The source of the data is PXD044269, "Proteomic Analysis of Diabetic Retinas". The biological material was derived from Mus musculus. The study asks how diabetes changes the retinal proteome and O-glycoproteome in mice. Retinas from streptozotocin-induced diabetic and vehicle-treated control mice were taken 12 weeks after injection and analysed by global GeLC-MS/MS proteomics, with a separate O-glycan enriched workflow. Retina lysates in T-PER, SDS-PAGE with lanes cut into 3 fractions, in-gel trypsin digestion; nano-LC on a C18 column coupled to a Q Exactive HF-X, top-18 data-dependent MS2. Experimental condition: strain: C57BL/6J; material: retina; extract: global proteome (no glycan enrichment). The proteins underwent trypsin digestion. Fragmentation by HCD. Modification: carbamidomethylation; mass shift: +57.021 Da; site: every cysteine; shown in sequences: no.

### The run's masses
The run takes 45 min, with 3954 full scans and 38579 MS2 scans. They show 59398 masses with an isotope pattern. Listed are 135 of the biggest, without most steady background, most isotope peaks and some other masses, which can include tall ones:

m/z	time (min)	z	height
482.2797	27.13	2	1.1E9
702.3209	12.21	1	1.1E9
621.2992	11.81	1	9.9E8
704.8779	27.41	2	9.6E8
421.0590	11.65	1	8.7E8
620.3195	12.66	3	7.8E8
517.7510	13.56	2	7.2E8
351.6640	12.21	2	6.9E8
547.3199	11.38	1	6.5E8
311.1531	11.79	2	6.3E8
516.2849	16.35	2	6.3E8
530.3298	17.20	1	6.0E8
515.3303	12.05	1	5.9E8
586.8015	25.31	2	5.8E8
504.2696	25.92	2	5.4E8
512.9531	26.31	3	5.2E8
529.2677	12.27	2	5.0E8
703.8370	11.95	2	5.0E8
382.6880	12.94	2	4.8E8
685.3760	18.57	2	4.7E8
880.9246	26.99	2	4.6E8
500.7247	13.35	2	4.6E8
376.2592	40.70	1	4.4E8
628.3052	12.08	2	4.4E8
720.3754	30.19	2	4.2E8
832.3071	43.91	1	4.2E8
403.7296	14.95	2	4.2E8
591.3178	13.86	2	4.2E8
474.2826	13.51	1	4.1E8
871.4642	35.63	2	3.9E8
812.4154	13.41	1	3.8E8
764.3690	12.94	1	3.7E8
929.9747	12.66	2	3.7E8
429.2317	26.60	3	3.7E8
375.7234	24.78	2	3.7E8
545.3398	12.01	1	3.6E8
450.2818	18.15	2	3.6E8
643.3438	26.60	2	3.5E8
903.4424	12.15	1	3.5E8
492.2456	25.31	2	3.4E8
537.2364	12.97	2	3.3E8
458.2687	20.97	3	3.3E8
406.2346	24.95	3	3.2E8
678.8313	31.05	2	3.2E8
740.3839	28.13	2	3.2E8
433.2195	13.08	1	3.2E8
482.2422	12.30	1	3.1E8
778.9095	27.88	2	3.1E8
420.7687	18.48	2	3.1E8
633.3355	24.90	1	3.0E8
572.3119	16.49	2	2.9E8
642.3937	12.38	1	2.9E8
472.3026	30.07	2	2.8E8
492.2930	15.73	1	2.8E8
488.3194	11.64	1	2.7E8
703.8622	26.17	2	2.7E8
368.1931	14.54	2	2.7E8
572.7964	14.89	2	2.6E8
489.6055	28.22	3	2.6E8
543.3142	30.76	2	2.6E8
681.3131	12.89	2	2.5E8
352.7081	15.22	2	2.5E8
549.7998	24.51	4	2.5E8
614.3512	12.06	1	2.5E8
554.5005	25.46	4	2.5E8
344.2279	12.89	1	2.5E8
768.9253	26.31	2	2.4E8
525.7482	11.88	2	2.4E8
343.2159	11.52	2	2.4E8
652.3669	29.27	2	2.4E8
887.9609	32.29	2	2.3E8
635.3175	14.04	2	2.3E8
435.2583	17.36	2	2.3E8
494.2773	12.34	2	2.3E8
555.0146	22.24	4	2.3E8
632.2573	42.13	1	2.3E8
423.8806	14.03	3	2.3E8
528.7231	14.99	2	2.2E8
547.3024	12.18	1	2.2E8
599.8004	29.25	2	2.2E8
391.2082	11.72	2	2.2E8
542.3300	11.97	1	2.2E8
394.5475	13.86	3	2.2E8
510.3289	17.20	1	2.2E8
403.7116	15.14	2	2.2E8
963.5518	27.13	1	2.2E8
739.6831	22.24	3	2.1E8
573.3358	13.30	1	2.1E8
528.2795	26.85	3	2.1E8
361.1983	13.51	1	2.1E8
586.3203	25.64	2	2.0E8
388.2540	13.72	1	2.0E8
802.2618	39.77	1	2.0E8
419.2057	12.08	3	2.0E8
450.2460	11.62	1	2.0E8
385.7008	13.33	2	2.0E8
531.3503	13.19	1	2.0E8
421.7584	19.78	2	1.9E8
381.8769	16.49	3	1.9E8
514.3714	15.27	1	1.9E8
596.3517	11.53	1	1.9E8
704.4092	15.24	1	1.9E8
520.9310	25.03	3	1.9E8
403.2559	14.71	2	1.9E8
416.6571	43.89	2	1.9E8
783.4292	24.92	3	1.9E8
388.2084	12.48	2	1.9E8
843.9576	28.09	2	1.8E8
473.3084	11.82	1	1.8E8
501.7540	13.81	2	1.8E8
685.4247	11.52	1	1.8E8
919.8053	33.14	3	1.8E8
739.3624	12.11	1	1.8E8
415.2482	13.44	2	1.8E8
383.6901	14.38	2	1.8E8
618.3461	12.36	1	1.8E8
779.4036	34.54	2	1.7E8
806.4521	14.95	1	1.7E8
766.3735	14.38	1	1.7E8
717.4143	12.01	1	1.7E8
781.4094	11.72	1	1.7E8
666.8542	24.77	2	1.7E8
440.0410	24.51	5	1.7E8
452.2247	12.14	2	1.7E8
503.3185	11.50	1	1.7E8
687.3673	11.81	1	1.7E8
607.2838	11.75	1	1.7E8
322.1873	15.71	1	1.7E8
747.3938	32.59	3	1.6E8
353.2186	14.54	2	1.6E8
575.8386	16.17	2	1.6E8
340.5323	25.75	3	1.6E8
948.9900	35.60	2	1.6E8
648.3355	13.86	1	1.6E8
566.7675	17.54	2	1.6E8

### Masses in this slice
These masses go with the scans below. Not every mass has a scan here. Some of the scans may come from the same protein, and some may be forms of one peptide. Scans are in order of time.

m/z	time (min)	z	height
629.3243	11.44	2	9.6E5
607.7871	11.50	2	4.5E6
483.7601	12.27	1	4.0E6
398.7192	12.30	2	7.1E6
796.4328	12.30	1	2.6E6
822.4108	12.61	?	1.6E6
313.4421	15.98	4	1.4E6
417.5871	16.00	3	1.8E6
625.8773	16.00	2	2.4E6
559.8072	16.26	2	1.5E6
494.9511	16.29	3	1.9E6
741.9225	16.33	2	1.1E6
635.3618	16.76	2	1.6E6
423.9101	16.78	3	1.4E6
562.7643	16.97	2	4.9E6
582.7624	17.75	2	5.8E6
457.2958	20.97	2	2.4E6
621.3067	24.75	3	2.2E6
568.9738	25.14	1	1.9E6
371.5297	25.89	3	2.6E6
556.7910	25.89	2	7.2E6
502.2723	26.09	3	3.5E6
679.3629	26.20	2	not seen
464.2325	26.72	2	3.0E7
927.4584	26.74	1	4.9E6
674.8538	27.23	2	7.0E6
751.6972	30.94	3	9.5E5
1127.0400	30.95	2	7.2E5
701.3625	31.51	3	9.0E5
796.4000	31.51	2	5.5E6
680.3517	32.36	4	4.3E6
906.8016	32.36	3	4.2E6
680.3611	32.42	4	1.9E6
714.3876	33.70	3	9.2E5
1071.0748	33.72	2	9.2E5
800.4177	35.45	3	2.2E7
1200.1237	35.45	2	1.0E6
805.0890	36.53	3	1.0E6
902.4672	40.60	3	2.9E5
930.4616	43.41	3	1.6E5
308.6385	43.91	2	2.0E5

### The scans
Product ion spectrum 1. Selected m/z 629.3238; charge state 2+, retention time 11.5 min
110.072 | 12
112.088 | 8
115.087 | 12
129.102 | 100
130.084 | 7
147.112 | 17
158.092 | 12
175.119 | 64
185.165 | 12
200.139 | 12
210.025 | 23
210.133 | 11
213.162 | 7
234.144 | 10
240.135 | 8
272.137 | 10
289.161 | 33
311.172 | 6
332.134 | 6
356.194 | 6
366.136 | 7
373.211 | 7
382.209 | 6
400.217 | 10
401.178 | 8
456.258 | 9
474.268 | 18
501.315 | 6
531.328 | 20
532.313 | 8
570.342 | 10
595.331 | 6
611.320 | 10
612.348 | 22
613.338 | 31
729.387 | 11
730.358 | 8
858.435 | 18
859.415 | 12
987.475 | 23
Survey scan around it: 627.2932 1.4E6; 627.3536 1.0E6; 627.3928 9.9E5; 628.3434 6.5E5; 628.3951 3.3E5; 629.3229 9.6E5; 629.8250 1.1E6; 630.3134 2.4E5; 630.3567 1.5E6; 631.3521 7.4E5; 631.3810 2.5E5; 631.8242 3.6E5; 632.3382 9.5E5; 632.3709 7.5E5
Likeliest peptide: AAKEEAERPEK
Estimated probability: 99%
Assigned peaks: 112.088 (imm(R-NH3)); 115.087 (a2); 129.102 (y1-H2O); 130.084 (y1-NH3); 147.112 (y1); 356.194 (y6-H2O²⁺); 373.211 (y3); 382.209 (b4-H2O); 400.217 (b4); 729.387 (y6); 858.435 (y7); 987.475 (y8)

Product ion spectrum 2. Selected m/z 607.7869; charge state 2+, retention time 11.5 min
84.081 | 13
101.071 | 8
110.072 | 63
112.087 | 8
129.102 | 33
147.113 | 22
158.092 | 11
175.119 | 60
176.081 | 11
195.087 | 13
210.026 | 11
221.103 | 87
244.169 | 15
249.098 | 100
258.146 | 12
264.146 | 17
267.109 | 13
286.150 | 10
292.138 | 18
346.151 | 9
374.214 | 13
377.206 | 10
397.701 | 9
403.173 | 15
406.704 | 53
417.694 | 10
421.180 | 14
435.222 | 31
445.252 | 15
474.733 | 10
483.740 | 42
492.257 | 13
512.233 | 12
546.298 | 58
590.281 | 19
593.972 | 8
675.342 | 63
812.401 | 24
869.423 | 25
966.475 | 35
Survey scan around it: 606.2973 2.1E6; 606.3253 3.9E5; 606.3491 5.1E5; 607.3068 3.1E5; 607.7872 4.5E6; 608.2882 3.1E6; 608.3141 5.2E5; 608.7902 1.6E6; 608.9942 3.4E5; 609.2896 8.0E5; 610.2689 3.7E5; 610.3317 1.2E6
Likeliest peptide: [-17.0265]-QHPGHETAAQR
Estimated probability: 99%
Assigned peaks: 101.071 (imm(Q)); 110.072 (imm(H)); 112.087 (imm(R-NH3)); 158.092 (y1-NH3); 175.119 (y1); 195.087 (internal-GH); 221.103 (a2); 249.098 (b2); 267.109 (internal-HE); 286.150 (y2-NH3); 292.138 (internal-HPG); 346.151 (b3); 374.214 (y3); 397.701 (y7-H2O²⁺); 403.173 (b4); 406.704 (y7²⁺); 421.180 (b8²⁺); 445.252 (y4); 474.733 (y9-H2O²⁺); 483.740 (y9²⁺); 546.298 (y5); 675.342 (y6); 812.401 (y7); 869.423 (y8); 966.475 (y9)

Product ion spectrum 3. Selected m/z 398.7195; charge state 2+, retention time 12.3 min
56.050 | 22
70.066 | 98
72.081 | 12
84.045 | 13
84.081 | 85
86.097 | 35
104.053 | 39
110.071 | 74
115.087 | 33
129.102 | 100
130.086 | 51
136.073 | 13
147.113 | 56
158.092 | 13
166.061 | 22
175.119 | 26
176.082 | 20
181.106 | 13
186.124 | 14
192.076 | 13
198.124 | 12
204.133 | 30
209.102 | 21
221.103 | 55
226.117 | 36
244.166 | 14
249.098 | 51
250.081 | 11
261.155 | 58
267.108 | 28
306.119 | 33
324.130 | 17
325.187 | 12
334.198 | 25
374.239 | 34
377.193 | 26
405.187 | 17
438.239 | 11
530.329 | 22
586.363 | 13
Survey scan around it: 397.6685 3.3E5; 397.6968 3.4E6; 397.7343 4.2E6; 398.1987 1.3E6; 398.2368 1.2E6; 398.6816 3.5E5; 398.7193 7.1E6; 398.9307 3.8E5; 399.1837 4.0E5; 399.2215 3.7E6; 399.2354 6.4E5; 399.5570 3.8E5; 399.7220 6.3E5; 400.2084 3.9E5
Likeliest peptide: EHGVLGGK
Estimated probability: 99%
Assigned peaks: 72.081 (imm(V)); 84.045 (imm(E-H2O)); 84.081 (imm(K-NH3)); 86.097 (imm(L/I)); 110.071 (imm(H)); 129.102 (y1-H2O); 130.086 (y1-NH3); 147.113 (y1); 186.124 (y2-H2O); 204.133 (y2); 249.098 (b2-H2O); 261.155 (y3); 267.108 (b2); 306.119 (b3-H2O); 324.130 (b3); 334.198 (y7²⁺); 374.239 (y4); 405.187 (b4-H2O); 530.329 (y6)

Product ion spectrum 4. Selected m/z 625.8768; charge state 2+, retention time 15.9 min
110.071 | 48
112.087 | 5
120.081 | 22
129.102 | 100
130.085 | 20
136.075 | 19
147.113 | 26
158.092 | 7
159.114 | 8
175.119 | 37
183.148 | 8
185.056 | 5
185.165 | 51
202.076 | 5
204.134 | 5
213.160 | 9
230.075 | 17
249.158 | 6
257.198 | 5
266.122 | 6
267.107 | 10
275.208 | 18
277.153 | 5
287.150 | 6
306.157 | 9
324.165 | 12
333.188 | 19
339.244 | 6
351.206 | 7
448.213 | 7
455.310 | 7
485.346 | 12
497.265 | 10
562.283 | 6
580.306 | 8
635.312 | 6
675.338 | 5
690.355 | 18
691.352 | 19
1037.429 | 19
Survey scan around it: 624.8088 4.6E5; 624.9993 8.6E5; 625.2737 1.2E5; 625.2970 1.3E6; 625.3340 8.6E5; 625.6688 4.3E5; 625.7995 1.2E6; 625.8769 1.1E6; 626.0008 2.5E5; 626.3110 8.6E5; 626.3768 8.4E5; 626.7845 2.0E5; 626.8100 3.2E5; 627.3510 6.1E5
Likeliest peptide: SVHETVLPIKK
Estimated probability: 90%
Assigned peaks: 110.071 (imm(H)); 129.102 (y1-H2O); 130.085 (y1-NH3); 147.113 (y1); 159.114 (a2); 257.198 (y2-H2O); 275.208 (y2); 306.157 (b3-H2O); 324.165 (b3); 485.346 (y4); 635.312 (b6-H2O)

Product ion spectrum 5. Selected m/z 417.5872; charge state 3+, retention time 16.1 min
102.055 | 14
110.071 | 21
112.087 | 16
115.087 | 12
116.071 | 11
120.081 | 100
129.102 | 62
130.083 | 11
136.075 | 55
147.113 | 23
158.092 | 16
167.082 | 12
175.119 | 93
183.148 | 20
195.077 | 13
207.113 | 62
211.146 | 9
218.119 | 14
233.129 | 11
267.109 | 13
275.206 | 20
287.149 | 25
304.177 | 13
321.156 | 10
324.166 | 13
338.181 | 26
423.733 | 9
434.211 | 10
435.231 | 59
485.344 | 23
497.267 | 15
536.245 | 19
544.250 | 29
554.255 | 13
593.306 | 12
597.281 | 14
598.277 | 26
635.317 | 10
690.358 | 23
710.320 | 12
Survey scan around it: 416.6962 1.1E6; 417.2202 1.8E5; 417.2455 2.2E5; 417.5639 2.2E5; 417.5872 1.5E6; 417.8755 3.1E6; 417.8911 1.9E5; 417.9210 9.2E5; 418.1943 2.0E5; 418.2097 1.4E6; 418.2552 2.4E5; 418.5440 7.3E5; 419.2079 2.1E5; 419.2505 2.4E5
The same neutral mass as scan 4, in a different charge state and at about the same time. The peaks in common include that scan's b3, y1, y2 and y4.
Likeliest peptide: SVHETVLPIKK
Estimated probability: 90%
Assigned peaks: 102.055 (imm(E)); 110.071 (imm(H)); 129.102 (y1-H2O); 147.113 (y1); 275.206 (y2); 324.166 (b3); 485.344 (y4); 536.245 (b5-H2O); 554.255 (b5); 635.317 (b6-H2O)

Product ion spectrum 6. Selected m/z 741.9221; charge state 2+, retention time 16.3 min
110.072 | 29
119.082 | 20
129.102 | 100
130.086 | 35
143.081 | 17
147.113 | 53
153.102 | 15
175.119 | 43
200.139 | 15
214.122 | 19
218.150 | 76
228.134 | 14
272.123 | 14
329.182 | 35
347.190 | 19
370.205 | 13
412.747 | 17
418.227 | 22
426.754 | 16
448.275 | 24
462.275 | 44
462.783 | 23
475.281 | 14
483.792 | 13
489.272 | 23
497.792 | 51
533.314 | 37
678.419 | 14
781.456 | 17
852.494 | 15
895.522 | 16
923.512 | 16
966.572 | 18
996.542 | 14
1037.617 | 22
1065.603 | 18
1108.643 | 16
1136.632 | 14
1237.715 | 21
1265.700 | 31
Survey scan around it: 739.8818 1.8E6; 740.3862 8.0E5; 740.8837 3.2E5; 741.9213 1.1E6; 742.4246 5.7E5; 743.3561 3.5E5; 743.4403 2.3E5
Likeliest peptide: GRKPGSVVAAAAAEAK
Estimated probability: 99%
Assigned peaks: 129.102 (y1-H2O); 130.086 (y1-NH3); 143.081 (internal-AA); 147.113 (y1); 200.139 (y2-H2O); 218.150 (y2); 272.123 (internal-AAE); 329.182 (y3-H2O); 347.190 (y3); 370.205 (internal-KPGS); 418.227 (y4); 426.754 (b9²⁺); 462.275 (b10²⁺); 489.272 (y5); 497.792 (b11²⁺); 533.314 (b12²⁺); 781.456 (b8); 852.494 (b9); 1037.617 (a12); 1065.603 (b12); 1136.632 (b13); 1265.700 (b14)

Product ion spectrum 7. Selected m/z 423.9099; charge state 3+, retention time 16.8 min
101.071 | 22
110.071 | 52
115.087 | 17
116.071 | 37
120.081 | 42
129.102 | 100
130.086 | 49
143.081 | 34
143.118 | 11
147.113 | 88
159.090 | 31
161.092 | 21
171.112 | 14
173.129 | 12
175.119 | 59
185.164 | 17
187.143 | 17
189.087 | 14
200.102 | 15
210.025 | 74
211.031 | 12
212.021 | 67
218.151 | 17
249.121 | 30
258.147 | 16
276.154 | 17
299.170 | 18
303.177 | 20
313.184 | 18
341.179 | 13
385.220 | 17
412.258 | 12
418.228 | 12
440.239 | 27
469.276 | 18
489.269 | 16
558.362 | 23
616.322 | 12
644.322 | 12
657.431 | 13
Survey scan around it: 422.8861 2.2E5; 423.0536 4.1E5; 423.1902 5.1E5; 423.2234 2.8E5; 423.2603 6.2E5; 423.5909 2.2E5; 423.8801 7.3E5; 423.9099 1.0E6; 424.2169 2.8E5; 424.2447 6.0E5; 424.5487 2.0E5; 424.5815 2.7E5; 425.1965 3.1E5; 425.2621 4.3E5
Against scan 6, this peptide measures about 213.12 Da lighter. Recurring here: scan 6's y1, y2, y4 and y5.
Likeliest peptide: KPGSVVAAAAAEAK
Estimated probability: 90%
Assigned peaks: 129.102 (y1-H2O); 130.086 (y1-NH3); 147.113 (y1); 218.151 (y2); 418.228 (y4); 469.276 (b5); 489.269 (y5)

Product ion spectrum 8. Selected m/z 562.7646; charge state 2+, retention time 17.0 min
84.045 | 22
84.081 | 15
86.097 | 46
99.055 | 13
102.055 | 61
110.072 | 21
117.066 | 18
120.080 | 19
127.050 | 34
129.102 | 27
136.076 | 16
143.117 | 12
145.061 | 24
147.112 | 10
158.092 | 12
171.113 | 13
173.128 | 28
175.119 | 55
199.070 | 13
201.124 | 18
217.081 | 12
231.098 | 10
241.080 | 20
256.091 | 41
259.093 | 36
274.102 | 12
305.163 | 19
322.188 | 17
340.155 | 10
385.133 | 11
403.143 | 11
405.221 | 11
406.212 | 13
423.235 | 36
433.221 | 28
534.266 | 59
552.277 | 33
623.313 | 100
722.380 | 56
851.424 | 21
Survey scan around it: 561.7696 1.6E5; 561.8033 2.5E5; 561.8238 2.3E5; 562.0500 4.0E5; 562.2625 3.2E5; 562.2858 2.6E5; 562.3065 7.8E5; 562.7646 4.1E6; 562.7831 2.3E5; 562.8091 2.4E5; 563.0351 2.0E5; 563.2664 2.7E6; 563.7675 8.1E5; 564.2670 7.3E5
Likeliest peptide: GSEEVAETFR
Estimated probability: 99%
Assigned peaks: 84.045 (imm(E-H2O)); 102.055 (imm(E)); 117.066 (a2); 120.080 (imm(F)); 127.050 (b2-H2O); 143.117 (internal-VA-CO); 145.061 (b2); 158.092 (y1-NH3); 171.113 (internal-VA); 175.119 (y1); 199.070 (internal-SE-H2O); 217.081 (internal-SE); 231.098 (internal-ET); 241.080 (internal-EE-H2O); 256.091 (b3-H2O); 259.093 (internal-EE); 274.102 (b3); 305.163 (y2-NH3); 322.188 (y2); 385.133 (b4-H2O); 403.143 (b4); 405.221 (y3-H2O); 406.212 (y3-NH3); 423.235 (y3); 534.266 (y4-H2O); 552.277 (y4); 623.313 (y5); 722.380 (y6); 851.424 (y7)

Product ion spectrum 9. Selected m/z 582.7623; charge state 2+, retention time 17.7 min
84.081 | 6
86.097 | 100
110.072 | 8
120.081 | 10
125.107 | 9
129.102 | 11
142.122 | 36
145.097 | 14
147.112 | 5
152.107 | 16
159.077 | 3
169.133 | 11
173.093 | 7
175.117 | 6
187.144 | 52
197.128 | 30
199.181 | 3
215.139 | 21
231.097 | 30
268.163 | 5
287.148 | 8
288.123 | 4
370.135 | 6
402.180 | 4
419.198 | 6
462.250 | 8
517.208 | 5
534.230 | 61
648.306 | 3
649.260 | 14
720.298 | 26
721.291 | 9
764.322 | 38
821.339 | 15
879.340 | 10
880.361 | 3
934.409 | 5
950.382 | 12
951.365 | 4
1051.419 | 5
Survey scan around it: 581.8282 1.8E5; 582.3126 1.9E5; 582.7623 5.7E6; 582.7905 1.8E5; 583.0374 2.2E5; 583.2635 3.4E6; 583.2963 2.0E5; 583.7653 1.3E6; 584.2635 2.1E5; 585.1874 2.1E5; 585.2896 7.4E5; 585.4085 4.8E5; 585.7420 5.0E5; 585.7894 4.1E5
Likeliest peptide: LTADFRDDPD
Estimated probability: 99%
Assigned peaks: 86.097 (imm(L/I)); 120.081 (imm(F)); 145.097 (internal-TA-CO); 173.093 (internal-TA); 187.144 (a2); 197.128 (b2-H2O); 215.139 (b2); 231.097 (y2); 268.163 (b3-H2O); 517.208 (y9-H2O²⁺); 534.230 (internal-DFRD); 764.322 (y6); 879.340 (y7); 934.409 (b8); 950.382 (y8); 1051.419 (y9)

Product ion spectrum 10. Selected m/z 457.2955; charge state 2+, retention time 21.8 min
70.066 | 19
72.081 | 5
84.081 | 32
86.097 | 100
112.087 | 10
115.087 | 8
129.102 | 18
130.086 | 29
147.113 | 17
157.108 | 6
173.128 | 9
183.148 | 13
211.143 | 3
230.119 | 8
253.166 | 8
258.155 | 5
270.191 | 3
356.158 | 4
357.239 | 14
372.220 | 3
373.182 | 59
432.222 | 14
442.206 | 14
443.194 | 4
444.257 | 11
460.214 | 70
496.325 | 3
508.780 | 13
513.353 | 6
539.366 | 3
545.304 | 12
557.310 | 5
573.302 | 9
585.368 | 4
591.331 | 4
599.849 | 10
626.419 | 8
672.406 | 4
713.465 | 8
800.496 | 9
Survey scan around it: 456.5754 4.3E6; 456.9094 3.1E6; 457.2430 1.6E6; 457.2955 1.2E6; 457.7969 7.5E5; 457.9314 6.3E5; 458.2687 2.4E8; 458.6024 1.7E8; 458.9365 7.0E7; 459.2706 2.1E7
Likeliest peptide: ISVTRPLK
Estimated probability: 75%
Assigned peaks: 70.066 (imm(P)); 72.081 (imm(V)); 84.081 (imm(K-NH3)); 86.097 (imm(L/I)); 112.087 (imm(R-NH3)); 129.102 (y1-H2O); 130.086 (y1-NH3); 147.113 (y1); 173.128 (a2); 357.239 (y6²⁺); 444.257 (internal-SVTR); 496.325 (y4-NH3); 513.353 (y4); 713.465 (y6); 800.496 (y7)

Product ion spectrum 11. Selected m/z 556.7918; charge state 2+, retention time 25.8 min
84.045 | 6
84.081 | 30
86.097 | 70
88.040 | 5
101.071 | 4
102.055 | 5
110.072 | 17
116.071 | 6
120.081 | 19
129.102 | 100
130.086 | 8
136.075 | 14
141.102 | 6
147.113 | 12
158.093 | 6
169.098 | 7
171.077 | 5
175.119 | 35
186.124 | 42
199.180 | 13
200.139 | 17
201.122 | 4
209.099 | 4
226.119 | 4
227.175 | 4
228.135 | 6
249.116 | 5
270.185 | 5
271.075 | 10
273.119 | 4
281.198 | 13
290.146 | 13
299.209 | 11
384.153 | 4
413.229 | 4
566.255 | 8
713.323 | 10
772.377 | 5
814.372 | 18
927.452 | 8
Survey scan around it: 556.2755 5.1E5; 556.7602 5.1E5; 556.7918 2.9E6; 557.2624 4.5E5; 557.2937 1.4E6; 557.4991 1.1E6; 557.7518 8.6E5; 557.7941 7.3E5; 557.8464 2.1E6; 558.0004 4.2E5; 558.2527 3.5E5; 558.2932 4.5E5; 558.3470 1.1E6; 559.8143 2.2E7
Likeliest peptide: GKITFFEDR
Estimated probability: 99%
Assigned peaks: 84.045 (imm(E-H2O)); 84.081 (imm(K-NH3)); 86.097 (imm(L/I)); 88.040 (imm(D)); 102.055 (imm(E)); 120.081 (imm(F)); 158.093 (y1-NH3); 169.098 (b2-NH3); 175.119 (y1); 186.124 (b2); 273.119 (y2-NH3); 281.198 (b3-H2O); 290.146 (y2); 299.209 (b3); 566.255 (y4); 713.323 (y5); 814.372 (y6); 927.452 (y7)

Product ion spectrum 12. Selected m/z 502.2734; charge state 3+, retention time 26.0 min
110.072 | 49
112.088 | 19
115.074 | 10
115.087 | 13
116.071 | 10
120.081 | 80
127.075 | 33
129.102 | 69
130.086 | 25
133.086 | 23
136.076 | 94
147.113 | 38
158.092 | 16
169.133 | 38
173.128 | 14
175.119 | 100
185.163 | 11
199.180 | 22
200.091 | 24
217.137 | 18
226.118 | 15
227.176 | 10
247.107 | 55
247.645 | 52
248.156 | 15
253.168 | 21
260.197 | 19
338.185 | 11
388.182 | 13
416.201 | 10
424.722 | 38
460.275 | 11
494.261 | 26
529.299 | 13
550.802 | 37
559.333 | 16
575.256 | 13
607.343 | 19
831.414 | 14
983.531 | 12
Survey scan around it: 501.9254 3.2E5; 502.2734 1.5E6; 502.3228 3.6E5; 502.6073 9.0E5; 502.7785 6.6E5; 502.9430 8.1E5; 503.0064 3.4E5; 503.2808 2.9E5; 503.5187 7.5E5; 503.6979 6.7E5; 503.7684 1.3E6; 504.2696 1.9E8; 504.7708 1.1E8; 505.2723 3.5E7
Likeliest peptide: QYLLRPQ[-17.0265]EYRR
Estimated probability: 55%
Assigned peaks: 112.088 (imm(R-NH3)); 136.076 (imm(Y)); 158.092 (y1-NH3); 175.119 (y1); 247.645 (y3²⁺); 388.182 (b3-NH3); 494.261 (y7²⁺); 550.802 (y8²⁺); 607.343 (y9²⁺); 831.414 (y6)

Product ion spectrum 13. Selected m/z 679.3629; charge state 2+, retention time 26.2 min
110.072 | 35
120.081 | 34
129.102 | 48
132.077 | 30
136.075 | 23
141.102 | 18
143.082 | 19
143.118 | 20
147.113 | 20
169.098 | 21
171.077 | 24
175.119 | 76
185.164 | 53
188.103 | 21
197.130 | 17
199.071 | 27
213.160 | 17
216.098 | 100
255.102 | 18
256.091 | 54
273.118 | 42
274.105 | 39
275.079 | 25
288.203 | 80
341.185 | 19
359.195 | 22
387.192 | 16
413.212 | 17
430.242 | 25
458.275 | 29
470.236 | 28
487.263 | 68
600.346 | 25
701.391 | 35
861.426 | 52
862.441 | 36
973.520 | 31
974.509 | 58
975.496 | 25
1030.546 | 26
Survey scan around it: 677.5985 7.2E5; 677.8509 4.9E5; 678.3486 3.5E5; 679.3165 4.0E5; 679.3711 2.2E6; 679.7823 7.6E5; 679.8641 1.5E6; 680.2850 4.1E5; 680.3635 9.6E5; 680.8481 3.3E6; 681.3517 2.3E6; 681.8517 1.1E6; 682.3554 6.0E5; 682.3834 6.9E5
Likeliest peptide: not identified
Several fragments fit a peptide of similar m/z: NTGIICTIGPASR (2+, m/z 680.36): 175.119 (y1); 216.098 (b2); 273.118 (b3); 430.242 (y4); 487.263 (y5); 600.346 (y6); 701.391 (y7); 861.426 (y8); 974.509 (y9)

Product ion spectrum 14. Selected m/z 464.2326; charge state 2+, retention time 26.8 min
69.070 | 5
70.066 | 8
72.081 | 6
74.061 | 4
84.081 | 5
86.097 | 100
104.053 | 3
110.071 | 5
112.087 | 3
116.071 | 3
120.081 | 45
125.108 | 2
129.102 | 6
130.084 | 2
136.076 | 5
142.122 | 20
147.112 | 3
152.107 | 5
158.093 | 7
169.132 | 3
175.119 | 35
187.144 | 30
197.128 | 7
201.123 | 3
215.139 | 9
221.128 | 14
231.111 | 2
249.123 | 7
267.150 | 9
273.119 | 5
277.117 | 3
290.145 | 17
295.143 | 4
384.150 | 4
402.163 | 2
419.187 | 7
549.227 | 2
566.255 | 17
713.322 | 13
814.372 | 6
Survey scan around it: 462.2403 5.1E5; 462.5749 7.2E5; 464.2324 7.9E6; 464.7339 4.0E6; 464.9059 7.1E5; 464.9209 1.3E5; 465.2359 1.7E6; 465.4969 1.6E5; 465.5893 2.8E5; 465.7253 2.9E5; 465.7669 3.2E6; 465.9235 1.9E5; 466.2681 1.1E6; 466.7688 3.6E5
Compared with scan 11, the neutral mass is about 185.12 Da lighter. Shared peaks include scan 11's y1, y2, y4, y5 and y6.
Likeliest peptide: ITFFEDR
Estimated probability: 99%
Assigned peaks: 74.061 (imm(T)); 86.097 (imm(L/I)); 112.087 (imm(R-NH3)); 120.081 (imm(F)); 158.093 (y1-NH3); 175.119 (y1); 187.144 (a2); 197.128 (b2-H2O); 215.139 (b2); 221.128 (internal-TF-CO); 231.111 (internal-TF-H2O); 249.123 (internal-TF); 267.150 (internal-FF-CO); 273.119 (y2-NH3); 277.117 (internal-FE); 290.145 (y2); 295.143 (internal-FF); 402.163 (y3-NH3); 419.187 (y3); 549.227 (y4-NH3); 566.255 (y4); 713.322 (y5); 814.372 (y6)

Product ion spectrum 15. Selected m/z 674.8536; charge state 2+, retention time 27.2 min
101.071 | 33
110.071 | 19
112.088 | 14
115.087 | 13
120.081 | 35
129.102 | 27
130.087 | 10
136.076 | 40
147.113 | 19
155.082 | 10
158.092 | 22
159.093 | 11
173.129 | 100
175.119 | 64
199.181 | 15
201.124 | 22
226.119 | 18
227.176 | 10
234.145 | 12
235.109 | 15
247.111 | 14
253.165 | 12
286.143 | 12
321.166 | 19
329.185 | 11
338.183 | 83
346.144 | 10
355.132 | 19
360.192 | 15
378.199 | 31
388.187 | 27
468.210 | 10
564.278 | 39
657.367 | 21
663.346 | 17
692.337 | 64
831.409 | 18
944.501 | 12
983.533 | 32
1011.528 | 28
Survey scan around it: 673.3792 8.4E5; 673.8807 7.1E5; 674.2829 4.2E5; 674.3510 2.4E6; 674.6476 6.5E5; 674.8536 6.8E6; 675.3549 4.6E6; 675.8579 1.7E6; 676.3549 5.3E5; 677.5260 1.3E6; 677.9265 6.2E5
Likeliest peptide: [-17.0265]-QYLLRPQEYR
Estimated probability: 90%
Assigned peaks: 101.071 (imm(Q)); 112.088 (imm(R-NH3)); 136.076 (imm(Y)); 158.092 (y1-NH3); 175.119 (y1); 199.181 (internal-LL-CO); 226.119 (internal-PQ); 227.176 (internal-LL); 338.183 (y2); 360.192 (a3); 388.187 (b3); 657.367 (b5); 692.337 (y5); 831.409 (y6-NH3); 944.501 (y7-NH3); 983.533 (a8); 1011.528 (b8)

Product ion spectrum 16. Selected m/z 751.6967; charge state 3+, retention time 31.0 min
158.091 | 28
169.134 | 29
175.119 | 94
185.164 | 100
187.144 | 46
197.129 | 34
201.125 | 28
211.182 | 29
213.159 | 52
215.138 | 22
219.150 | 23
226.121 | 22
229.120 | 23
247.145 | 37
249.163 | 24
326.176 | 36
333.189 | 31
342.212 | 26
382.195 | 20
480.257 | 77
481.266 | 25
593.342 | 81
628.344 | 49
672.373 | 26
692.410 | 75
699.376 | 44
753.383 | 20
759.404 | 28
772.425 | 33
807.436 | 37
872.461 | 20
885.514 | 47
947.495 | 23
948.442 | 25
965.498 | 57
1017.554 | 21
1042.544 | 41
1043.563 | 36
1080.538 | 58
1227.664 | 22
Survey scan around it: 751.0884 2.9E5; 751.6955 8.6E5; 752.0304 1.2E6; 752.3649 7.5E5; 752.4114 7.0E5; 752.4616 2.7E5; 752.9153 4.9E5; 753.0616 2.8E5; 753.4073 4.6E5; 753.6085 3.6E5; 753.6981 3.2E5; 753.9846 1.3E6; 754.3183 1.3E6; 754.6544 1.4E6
Likeliest peptide: IVEMGDENATLDGTDVLFTGR
Estimated probability: 90%
Assigned peaks: 158.091 (y1-NH3); 175.119 (y1); 185.164 (a2); 187.144 (internal-TL-CO); 197.129 (internal-TL-H2O); 201.125 (internal-VE-CO); 213.159 (b2); 215.138 (internal-TL); 229.120 (internal-VE); 333.189 (y3); 480.257 (y4); 593.342 (y5); 692.410 (y6); 807.436 (y7); 947.495 (y9-H2O); 965.498 (y9); 1080.538 (y10)

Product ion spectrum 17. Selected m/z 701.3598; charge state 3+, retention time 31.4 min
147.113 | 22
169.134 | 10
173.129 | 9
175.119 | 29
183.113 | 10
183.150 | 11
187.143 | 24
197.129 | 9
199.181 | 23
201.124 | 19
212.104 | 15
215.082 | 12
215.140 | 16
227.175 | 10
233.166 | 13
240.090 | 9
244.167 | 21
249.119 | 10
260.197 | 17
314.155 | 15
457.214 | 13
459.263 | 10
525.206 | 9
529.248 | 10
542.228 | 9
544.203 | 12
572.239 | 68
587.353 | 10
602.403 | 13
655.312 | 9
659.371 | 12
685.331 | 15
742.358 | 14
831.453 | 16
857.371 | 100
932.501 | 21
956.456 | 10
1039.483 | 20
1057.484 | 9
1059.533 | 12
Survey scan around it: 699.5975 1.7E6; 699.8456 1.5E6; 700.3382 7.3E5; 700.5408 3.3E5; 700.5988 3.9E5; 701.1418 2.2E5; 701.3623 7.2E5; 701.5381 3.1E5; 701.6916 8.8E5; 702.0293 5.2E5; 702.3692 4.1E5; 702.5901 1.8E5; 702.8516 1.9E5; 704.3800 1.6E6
Likeliest peptide: M[+15.9949]LVD[-18.0106]DIGDVTITNDGATILK
Estimated probability: 65%
Also possible: M[+15.9949]LVDD[-18.0106]IGDVTITNDGATILK (confidence 20%)
The peaks do not settle the modification site.
Assigned peaks for the first candidate: 147.113 (y1); 173.129 (internal-VT-CO); 183.113 (internal-VT-H2O); 187.143 (y3²⁺); 197.129 (b2-CH4SO); 199.181 (internal-IL-CO); 201.124 (internal-VT); 215.140 (internal-TI); 227.175 (internal-IL); 260.197 (y2); 457.214 (b4); 572.239 (b5); 685.331 (b6); 742.358 (b7); 831.453 (y8); 857.371 (b8); 932.501 (y9); 956.456 (b9); 1039.483 (b10-H2O); 1057.484 (b10)

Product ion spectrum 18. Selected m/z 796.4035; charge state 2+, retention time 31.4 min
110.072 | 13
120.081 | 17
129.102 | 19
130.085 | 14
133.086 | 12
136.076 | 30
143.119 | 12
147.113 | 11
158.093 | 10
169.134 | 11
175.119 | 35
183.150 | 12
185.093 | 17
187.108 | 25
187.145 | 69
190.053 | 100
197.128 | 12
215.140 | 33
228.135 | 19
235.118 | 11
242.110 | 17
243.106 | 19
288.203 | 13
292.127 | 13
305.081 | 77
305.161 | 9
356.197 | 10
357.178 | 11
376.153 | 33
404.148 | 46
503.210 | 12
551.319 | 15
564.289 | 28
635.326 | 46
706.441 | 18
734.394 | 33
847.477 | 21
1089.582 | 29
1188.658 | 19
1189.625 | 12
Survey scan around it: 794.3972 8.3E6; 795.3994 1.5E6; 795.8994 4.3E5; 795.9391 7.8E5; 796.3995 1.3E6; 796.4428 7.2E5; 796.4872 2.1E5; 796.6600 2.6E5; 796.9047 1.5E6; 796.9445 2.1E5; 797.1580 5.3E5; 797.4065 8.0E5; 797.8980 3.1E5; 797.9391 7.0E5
Likeliest peptide: no confident match

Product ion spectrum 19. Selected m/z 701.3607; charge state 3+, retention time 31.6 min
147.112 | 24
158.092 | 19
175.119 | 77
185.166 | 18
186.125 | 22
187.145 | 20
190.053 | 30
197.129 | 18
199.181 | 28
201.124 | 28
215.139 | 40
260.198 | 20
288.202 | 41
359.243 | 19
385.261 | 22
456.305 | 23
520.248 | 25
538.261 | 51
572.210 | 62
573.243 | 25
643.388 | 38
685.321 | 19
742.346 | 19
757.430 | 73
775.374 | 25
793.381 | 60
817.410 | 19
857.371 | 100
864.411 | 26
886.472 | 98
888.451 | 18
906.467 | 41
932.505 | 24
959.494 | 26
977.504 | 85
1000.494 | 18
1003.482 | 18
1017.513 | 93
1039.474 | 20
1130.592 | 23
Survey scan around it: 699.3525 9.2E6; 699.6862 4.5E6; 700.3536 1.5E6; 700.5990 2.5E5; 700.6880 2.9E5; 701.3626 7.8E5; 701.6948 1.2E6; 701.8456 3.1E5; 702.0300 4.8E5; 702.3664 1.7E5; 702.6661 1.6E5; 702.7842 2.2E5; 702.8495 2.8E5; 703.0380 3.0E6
Likeliest peptide: M[+15.9949]LVD[-18.0106]DIGDVTITNDGATILK
Estimated probability: 15%
Also possible: M[+15.9949]LVDD[-18.0106]IGDVTITNDGATILK (confidence 15%)
The peaks do not settle the modification site.
Assigned peaks for the first candidate: 147.112 (y1); 187.145 (y3²⁺); 197.129 (b2-CH4SO); 260.198 (y2); 685.321 (b6); 742.346 (b7); 857.371 (b8); 932.505 (y9); 1039.474 (b10-H2O)

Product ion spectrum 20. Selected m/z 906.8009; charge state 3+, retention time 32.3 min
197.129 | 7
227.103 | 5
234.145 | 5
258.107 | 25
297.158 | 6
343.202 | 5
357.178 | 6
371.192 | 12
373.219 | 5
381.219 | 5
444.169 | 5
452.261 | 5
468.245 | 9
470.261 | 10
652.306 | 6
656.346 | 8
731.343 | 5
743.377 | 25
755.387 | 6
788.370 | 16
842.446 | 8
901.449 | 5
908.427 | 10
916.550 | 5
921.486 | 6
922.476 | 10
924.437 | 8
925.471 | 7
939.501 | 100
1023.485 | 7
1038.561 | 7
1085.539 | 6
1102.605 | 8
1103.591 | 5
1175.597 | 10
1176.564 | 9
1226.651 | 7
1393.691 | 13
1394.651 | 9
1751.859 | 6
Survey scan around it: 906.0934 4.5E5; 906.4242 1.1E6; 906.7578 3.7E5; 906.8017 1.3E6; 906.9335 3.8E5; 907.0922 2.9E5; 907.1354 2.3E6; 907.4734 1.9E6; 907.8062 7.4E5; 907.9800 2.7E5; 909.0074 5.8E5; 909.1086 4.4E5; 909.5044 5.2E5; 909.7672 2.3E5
Likeliest peptide: GAEIVADTFRDFAVSTVPVSGSSHLR
Estimated probability: 90%
Assigned peaks: 197.129 (internal-VP); 258.107 (b3); 371.192 (b4); 470.261 (b5); 656.346 (y6); 743.377 (y7); 842.446 (y8); 921.486 (y9-H2O); 922.476 (y9-NH3); 939.501 (y9); 1038.561 (y10); 1226.651 (y12)

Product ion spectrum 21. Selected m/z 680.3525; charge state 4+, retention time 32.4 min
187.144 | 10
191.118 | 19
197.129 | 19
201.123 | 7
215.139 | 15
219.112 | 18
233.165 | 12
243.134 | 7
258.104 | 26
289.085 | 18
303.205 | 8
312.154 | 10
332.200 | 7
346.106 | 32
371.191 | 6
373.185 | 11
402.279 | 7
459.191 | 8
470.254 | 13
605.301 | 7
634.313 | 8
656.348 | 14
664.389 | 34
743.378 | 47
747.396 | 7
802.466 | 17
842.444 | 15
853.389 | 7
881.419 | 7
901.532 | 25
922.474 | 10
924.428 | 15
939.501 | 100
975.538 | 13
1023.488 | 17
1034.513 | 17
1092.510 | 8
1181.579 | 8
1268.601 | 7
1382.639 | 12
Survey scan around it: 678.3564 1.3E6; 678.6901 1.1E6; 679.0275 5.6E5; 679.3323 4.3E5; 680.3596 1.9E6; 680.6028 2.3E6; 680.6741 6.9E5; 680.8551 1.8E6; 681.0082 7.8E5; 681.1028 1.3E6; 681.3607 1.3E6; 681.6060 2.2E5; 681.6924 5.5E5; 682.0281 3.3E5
Same neutral mass as scan 20, in a different charge state and at about the same time. Recurring here: scan 20's b3, b4, b5, y6, y7, y8 and y9.
Likeliest peptide: GAEIVADTFRDFAVSTVPVSGSSHLR
Estimated probability: 90%
Assigned peaks: 258.104 (b3); 371.191 (b4); 470.254 (b5); 656.348 (y6); 743.378 (y7); 842.444 (y8); 922.474 (y9-NH3); 939.501 (y9)

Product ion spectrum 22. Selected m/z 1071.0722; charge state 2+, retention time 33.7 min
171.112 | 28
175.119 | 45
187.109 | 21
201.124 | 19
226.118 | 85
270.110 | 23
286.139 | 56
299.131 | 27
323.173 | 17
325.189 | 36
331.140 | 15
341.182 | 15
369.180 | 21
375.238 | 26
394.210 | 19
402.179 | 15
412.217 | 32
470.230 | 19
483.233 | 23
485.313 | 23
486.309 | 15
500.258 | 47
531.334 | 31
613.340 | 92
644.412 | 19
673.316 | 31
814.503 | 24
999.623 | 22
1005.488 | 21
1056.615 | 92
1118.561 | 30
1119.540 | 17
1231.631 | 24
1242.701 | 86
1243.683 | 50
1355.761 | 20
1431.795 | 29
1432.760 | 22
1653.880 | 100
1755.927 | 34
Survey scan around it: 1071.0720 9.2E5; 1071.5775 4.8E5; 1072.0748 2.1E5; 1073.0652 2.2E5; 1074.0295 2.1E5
Likeliest peptide: EASVTPSNLWGGQGLLGVSIR
Estimated probability: 90%
Assigned peaks: 171.112 (internal-GL); 175.119 (y1); 187.109 (internal-SV); 201.124 (internal-VT); 270.110 (b3-H2O); 286.139 (internal-TPS); 369.180 (b4-H2O); 375.238 (y3); 412.217 (internal-PSNL); 470.230 (b5-H2O); 531.334 (y5); 613.340 (y12-NH3²⁺); 644.412 (y6); 814.503 (y8); 1056.615 (y11); 1242.701 (y12); 1355.761 (y13); 1653.880 (y16)

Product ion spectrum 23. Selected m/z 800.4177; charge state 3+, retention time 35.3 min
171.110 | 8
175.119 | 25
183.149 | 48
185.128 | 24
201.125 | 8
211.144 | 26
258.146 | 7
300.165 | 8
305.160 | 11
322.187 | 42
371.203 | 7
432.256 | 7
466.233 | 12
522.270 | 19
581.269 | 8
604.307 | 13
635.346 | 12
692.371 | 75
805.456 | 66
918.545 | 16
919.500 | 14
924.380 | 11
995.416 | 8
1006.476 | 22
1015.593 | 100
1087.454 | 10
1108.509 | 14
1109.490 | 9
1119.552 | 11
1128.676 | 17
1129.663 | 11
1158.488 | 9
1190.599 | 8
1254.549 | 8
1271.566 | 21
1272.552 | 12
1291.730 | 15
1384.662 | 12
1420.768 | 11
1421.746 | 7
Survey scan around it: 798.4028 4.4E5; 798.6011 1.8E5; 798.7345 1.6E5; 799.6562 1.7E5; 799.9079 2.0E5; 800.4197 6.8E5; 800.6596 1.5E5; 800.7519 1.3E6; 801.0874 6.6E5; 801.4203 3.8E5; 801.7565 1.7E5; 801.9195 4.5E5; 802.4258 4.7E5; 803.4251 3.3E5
Likeliest peptide: IANDNSLNHEYLPILGLAEFR
Estimated probability: 99%
Assigned peaks: 175.119 (y1); 183.149 (internal-LP-CO); 185.128 (b2); 201.125 (internal-SL); 211.144 (internal-LP); 305.160 (y2-NH3); 322.187 (y2); 522.270 (y4); 635.346 (y5); 692.371 (y6); 805.456 (y7); 918.545 (y8); 1015.593 (y9); 1108.509 (b10); 1128.676 (y10); 1254.549 (b11-NH3); 1271.566 (b11); 1291.730 (y11); 1384.662 (b12)

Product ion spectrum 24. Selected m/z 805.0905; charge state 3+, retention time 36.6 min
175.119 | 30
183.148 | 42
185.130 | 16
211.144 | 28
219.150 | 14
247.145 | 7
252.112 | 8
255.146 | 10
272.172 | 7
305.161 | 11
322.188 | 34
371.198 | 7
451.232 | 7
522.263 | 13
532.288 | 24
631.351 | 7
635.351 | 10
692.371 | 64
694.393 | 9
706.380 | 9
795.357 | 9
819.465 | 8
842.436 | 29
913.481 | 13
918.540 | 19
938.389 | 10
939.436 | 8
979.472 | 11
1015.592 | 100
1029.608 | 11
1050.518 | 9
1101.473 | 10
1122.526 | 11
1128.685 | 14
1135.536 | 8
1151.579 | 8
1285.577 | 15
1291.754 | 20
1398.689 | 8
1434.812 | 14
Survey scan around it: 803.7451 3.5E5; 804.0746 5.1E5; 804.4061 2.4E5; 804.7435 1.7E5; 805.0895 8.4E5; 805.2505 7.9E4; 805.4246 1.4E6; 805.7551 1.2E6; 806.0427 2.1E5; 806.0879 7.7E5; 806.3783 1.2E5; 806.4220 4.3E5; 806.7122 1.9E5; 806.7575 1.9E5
Against scan 23, the neutral mass is about 14.02 Da heavier. The peaks in common include scan 23's y2, y4, y5, y6, y8, y9, y10 and y11. Moved by the same mass: scan 23's b10 to 1122.526, b11 to 1285.577, b12 to 1398.689.
Likeliest peptide: IANDNSLNHE[+14.0157]YLPILGLAEFR
Estimated probability: 90%
Assigned peaks: 175.119 (y1); 183.148 (internal-LP-CO); 185.130 (b2); 211.144 (internal-LP); 252.112 (internal-NH); 305.161 (y2-NH3); 322.188 (y2); 451.232 (y3); 522.263 (y4); 635.351 (y5); 692.371 (y6); 918.540 (y8); 979.472 (b9); 1015.592 (y9); 1122.526 (b10); 1128.685 (y10); 1285.577 (b11); 1291.754 (y11); 1398.689 (b12); 1434.812 (y12)

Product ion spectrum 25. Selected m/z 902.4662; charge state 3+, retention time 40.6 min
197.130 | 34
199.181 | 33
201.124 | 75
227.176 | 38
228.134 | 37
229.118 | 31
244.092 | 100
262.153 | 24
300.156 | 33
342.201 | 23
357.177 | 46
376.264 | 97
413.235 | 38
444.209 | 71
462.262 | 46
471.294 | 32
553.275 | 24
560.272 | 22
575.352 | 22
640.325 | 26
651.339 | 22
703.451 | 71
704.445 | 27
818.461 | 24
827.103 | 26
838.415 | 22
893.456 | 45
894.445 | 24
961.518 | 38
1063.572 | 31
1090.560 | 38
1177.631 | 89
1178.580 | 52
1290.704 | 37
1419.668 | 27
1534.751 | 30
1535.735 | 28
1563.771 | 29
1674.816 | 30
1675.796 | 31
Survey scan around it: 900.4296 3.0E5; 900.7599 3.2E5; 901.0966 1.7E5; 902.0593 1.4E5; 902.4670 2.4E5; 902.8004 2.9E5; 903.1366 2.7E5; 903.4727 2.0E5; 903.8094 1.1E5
Likeliest peptide: SLQDIIAILGM[+15.9949]DELSEE[+14.0157]DKLTVSR
Estimated probability: 35%
Also possible: SLQDIIAILGM[+15.9949]DELSE[+14.0157]EDKLTVSR (confidence 5%)
The peaks do not settle the modification site.
Assigned peaks for the first candidate: 201.124 (b2); 262.153 (y2); 342.201 (internal-DII); 357.177 (internal-LQD); 444.209 (b4); 462.262 (y4); 575.352 (y5); 703.451 (y6); 818.461 (y7); 961.518 (y8); 1090.560 (y9); 1290.704 (y11); 1534.751 (y13); 1674.816 (y15-CH4SO)

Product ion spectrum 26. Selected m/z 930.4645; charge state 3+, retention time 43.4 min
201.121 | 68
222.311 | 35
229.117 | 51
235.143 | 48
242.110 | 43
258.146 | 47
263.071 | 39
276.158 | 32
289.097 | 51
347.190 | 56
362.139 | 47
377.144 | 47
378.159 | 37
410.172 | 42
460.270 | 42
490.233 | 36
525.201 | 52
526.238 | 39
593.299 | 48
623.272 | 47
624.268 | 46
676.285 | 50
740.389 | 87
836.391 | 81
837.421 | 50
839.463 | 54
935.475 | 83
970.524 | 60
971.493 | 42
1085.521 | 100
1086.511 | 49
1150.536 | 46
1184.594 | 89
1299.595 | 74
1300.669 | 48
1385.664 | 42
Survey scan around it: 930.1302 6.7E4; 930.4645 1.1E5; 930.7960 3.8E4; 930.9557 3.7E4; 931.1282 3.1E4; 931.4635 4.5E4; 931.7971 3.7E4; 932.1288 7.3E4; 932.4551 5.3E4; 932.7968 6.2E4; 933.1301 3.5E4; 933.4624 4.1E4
Likeliest peptide: YVM[+15.9949]DVEEITPAIVETFVNDFLAEK isolated at M+1
Estimated probability: 85%
Assigned peaks: 235.143 (a2); 258.146 (y2-H2O); 276.158 (y2); 347.190 (y3); 377.144 (internal-NDF); 410.172 (b3); 460.270 (y4); 525.201 (b4); 624.268 (b5); 935.475 (y8)

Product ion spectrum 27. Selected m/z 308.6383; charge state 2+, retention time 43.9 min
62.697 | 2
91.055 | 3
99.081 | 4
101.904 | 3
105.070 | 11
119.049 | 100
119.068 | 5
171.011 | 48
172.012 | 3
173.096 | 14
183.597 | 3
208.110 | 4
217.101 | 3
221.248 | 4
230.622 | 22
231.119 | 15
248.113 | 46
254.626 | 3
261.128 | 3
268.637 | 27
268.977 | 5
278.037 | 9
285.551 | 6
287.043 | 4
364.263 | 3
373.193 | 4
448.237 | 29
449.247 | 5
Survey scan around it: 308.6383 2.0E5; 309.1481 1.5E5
Likeliest peptide: no peptide assigned

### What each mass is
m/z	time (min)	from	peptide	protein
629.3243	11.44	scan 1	AAKEEAERPEK	Prkcsh
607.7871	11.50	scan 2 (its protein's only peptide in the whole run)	[-17.0265]-QHPGHETAAQR	Impdh1 (rests on one peptide)
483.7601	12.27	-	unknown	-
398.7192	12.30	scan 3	EHGVLGGK	Ddah2
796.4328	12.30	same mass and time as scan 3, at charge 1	EHGVLGGK	Ddah2
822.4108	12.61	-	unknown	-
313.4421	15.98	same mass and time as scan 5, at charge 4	SVHETVLPIKK	Mecp2
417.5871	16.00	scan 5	SVHETVLPIKK	Mecp2
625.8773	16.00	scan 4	SVHETVLPIKK	Mecp2
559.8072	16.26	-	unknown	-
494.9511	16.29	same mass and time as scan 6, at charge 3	GRKPGSVVAAAAAEAK	Mecp2
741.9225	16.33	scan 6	GRKPGSVVAAAAAEAK	Mecp2
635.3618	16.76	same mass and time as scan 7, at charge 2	KPGSVVAAAAAEAK	Mecp2
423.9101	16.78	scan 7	KPGSVVAAAAAEAK	Mecp2
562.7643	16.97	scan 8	GSEEVAETFR	Bcat1
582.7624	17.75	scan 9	LTADFRDDPD	Got1
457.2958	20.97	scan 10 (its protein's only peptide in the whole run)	ISVTRPLK (uncertain)	Cfb, if the peptide is right (rests on one peptide)
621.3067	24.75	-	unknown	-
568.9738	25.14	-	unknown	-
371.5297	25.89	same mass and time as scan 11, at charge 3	GKITFFEDR	Crygc (or a close relative)
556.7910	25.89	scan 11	GKITFFEDR	Crygc (or a close relative)
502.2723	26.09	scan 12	QYLLRPQ[-17.0265]EYRR (uncertain)	Crygc, if the peptide is right
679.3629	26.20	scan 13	unknown	-
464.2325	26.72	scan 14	ITFFEDR	Crygc (or a close relative)
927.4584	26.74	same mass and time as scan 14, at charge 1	ITFFEDR	Crygc (or a close relative)
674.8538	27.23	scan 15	[-17.0265]-QYLLRPQEYR	Crygc
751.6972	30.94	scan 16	IVEMGDENATLDGTDVLFTGR	Ddah2
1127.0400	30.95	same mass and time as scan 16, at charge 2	IVEMGDENATLDGTDVLFTGR	Ddah2
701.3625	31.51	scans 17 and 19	M[+15.9949]LVD[-18.0106]DIGDVTITNDGATILK (site uncertain)	Tcp1
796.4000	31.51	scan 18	unknown	-
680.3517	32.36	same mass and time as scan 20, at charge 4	GAEIVADTFRDFAVSTVPVSGSSHLR	Ddah2
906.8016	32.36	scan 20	GAEIVADTFRDFAVSTVPVSGSSHLR	Ddah2
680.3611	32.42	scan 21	GAEIVADTFRDFAVSTVPVSGSSHLR	Ddah2
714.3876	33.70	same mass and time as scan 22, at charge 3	EASVTPSNLWGGQGLLGVSIR	Gorasp2
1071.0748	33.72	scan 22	EASVTPSNLWGGQGLLGVSIR	Gorasp2
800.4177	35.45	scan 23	IANDNSLNHEYLPILGLAEFR	Got1
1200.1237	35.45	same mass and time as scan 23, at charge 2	IANDNSLNHEYLPILGLAEFR	Got1
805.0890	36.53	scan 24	IANDNSLNHE[+14.0157]YLPILGLAEFR	Got1
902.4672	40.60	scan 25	SLQDIIAILGM[+15.9949]DELSEE[+14.0157]DKLTVSR (only a guess)	Atp5f1b, if the peptide is right
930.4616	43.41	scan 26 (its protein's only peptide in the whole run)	YVM[+15.9949]DVEEITPAIVETFVNDFLAEK isolated at M+1	Nxn (rests on one peptide)
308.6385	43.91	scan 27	unknown	-

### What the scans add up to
- Scans 3, 16, 20 and 21: 3 peptides of Putative hydrolase DDAH2 (Ddah2, Q99LD8). These scans cover residues 44-51, 114-134 and 148-173 of its 285 residues.
- Scans 4, 5, 6 and 7: 3 peptides of Methyl-CpG-binding protein 2 (Mecp2, Q9Z2D6). These scans cover residues 269-284 and 295-305 of its 484 residues.
- Scans 9, 23 and 24: 2 peptides of Aspartate aminotransferase, cytoplasmic (Got1, P05201). These scans cover residues 21-30 and 61-81 of its 413 residues.
- Scans 11, 14 and 15: 3 peptides of Gamma-crystallin C (Crygc, Q61597). These scans cover residues 2-10 and 143-152 of its 174 residues. 2 of the peptides could also come from a close relative. Scan 12 may belong here too.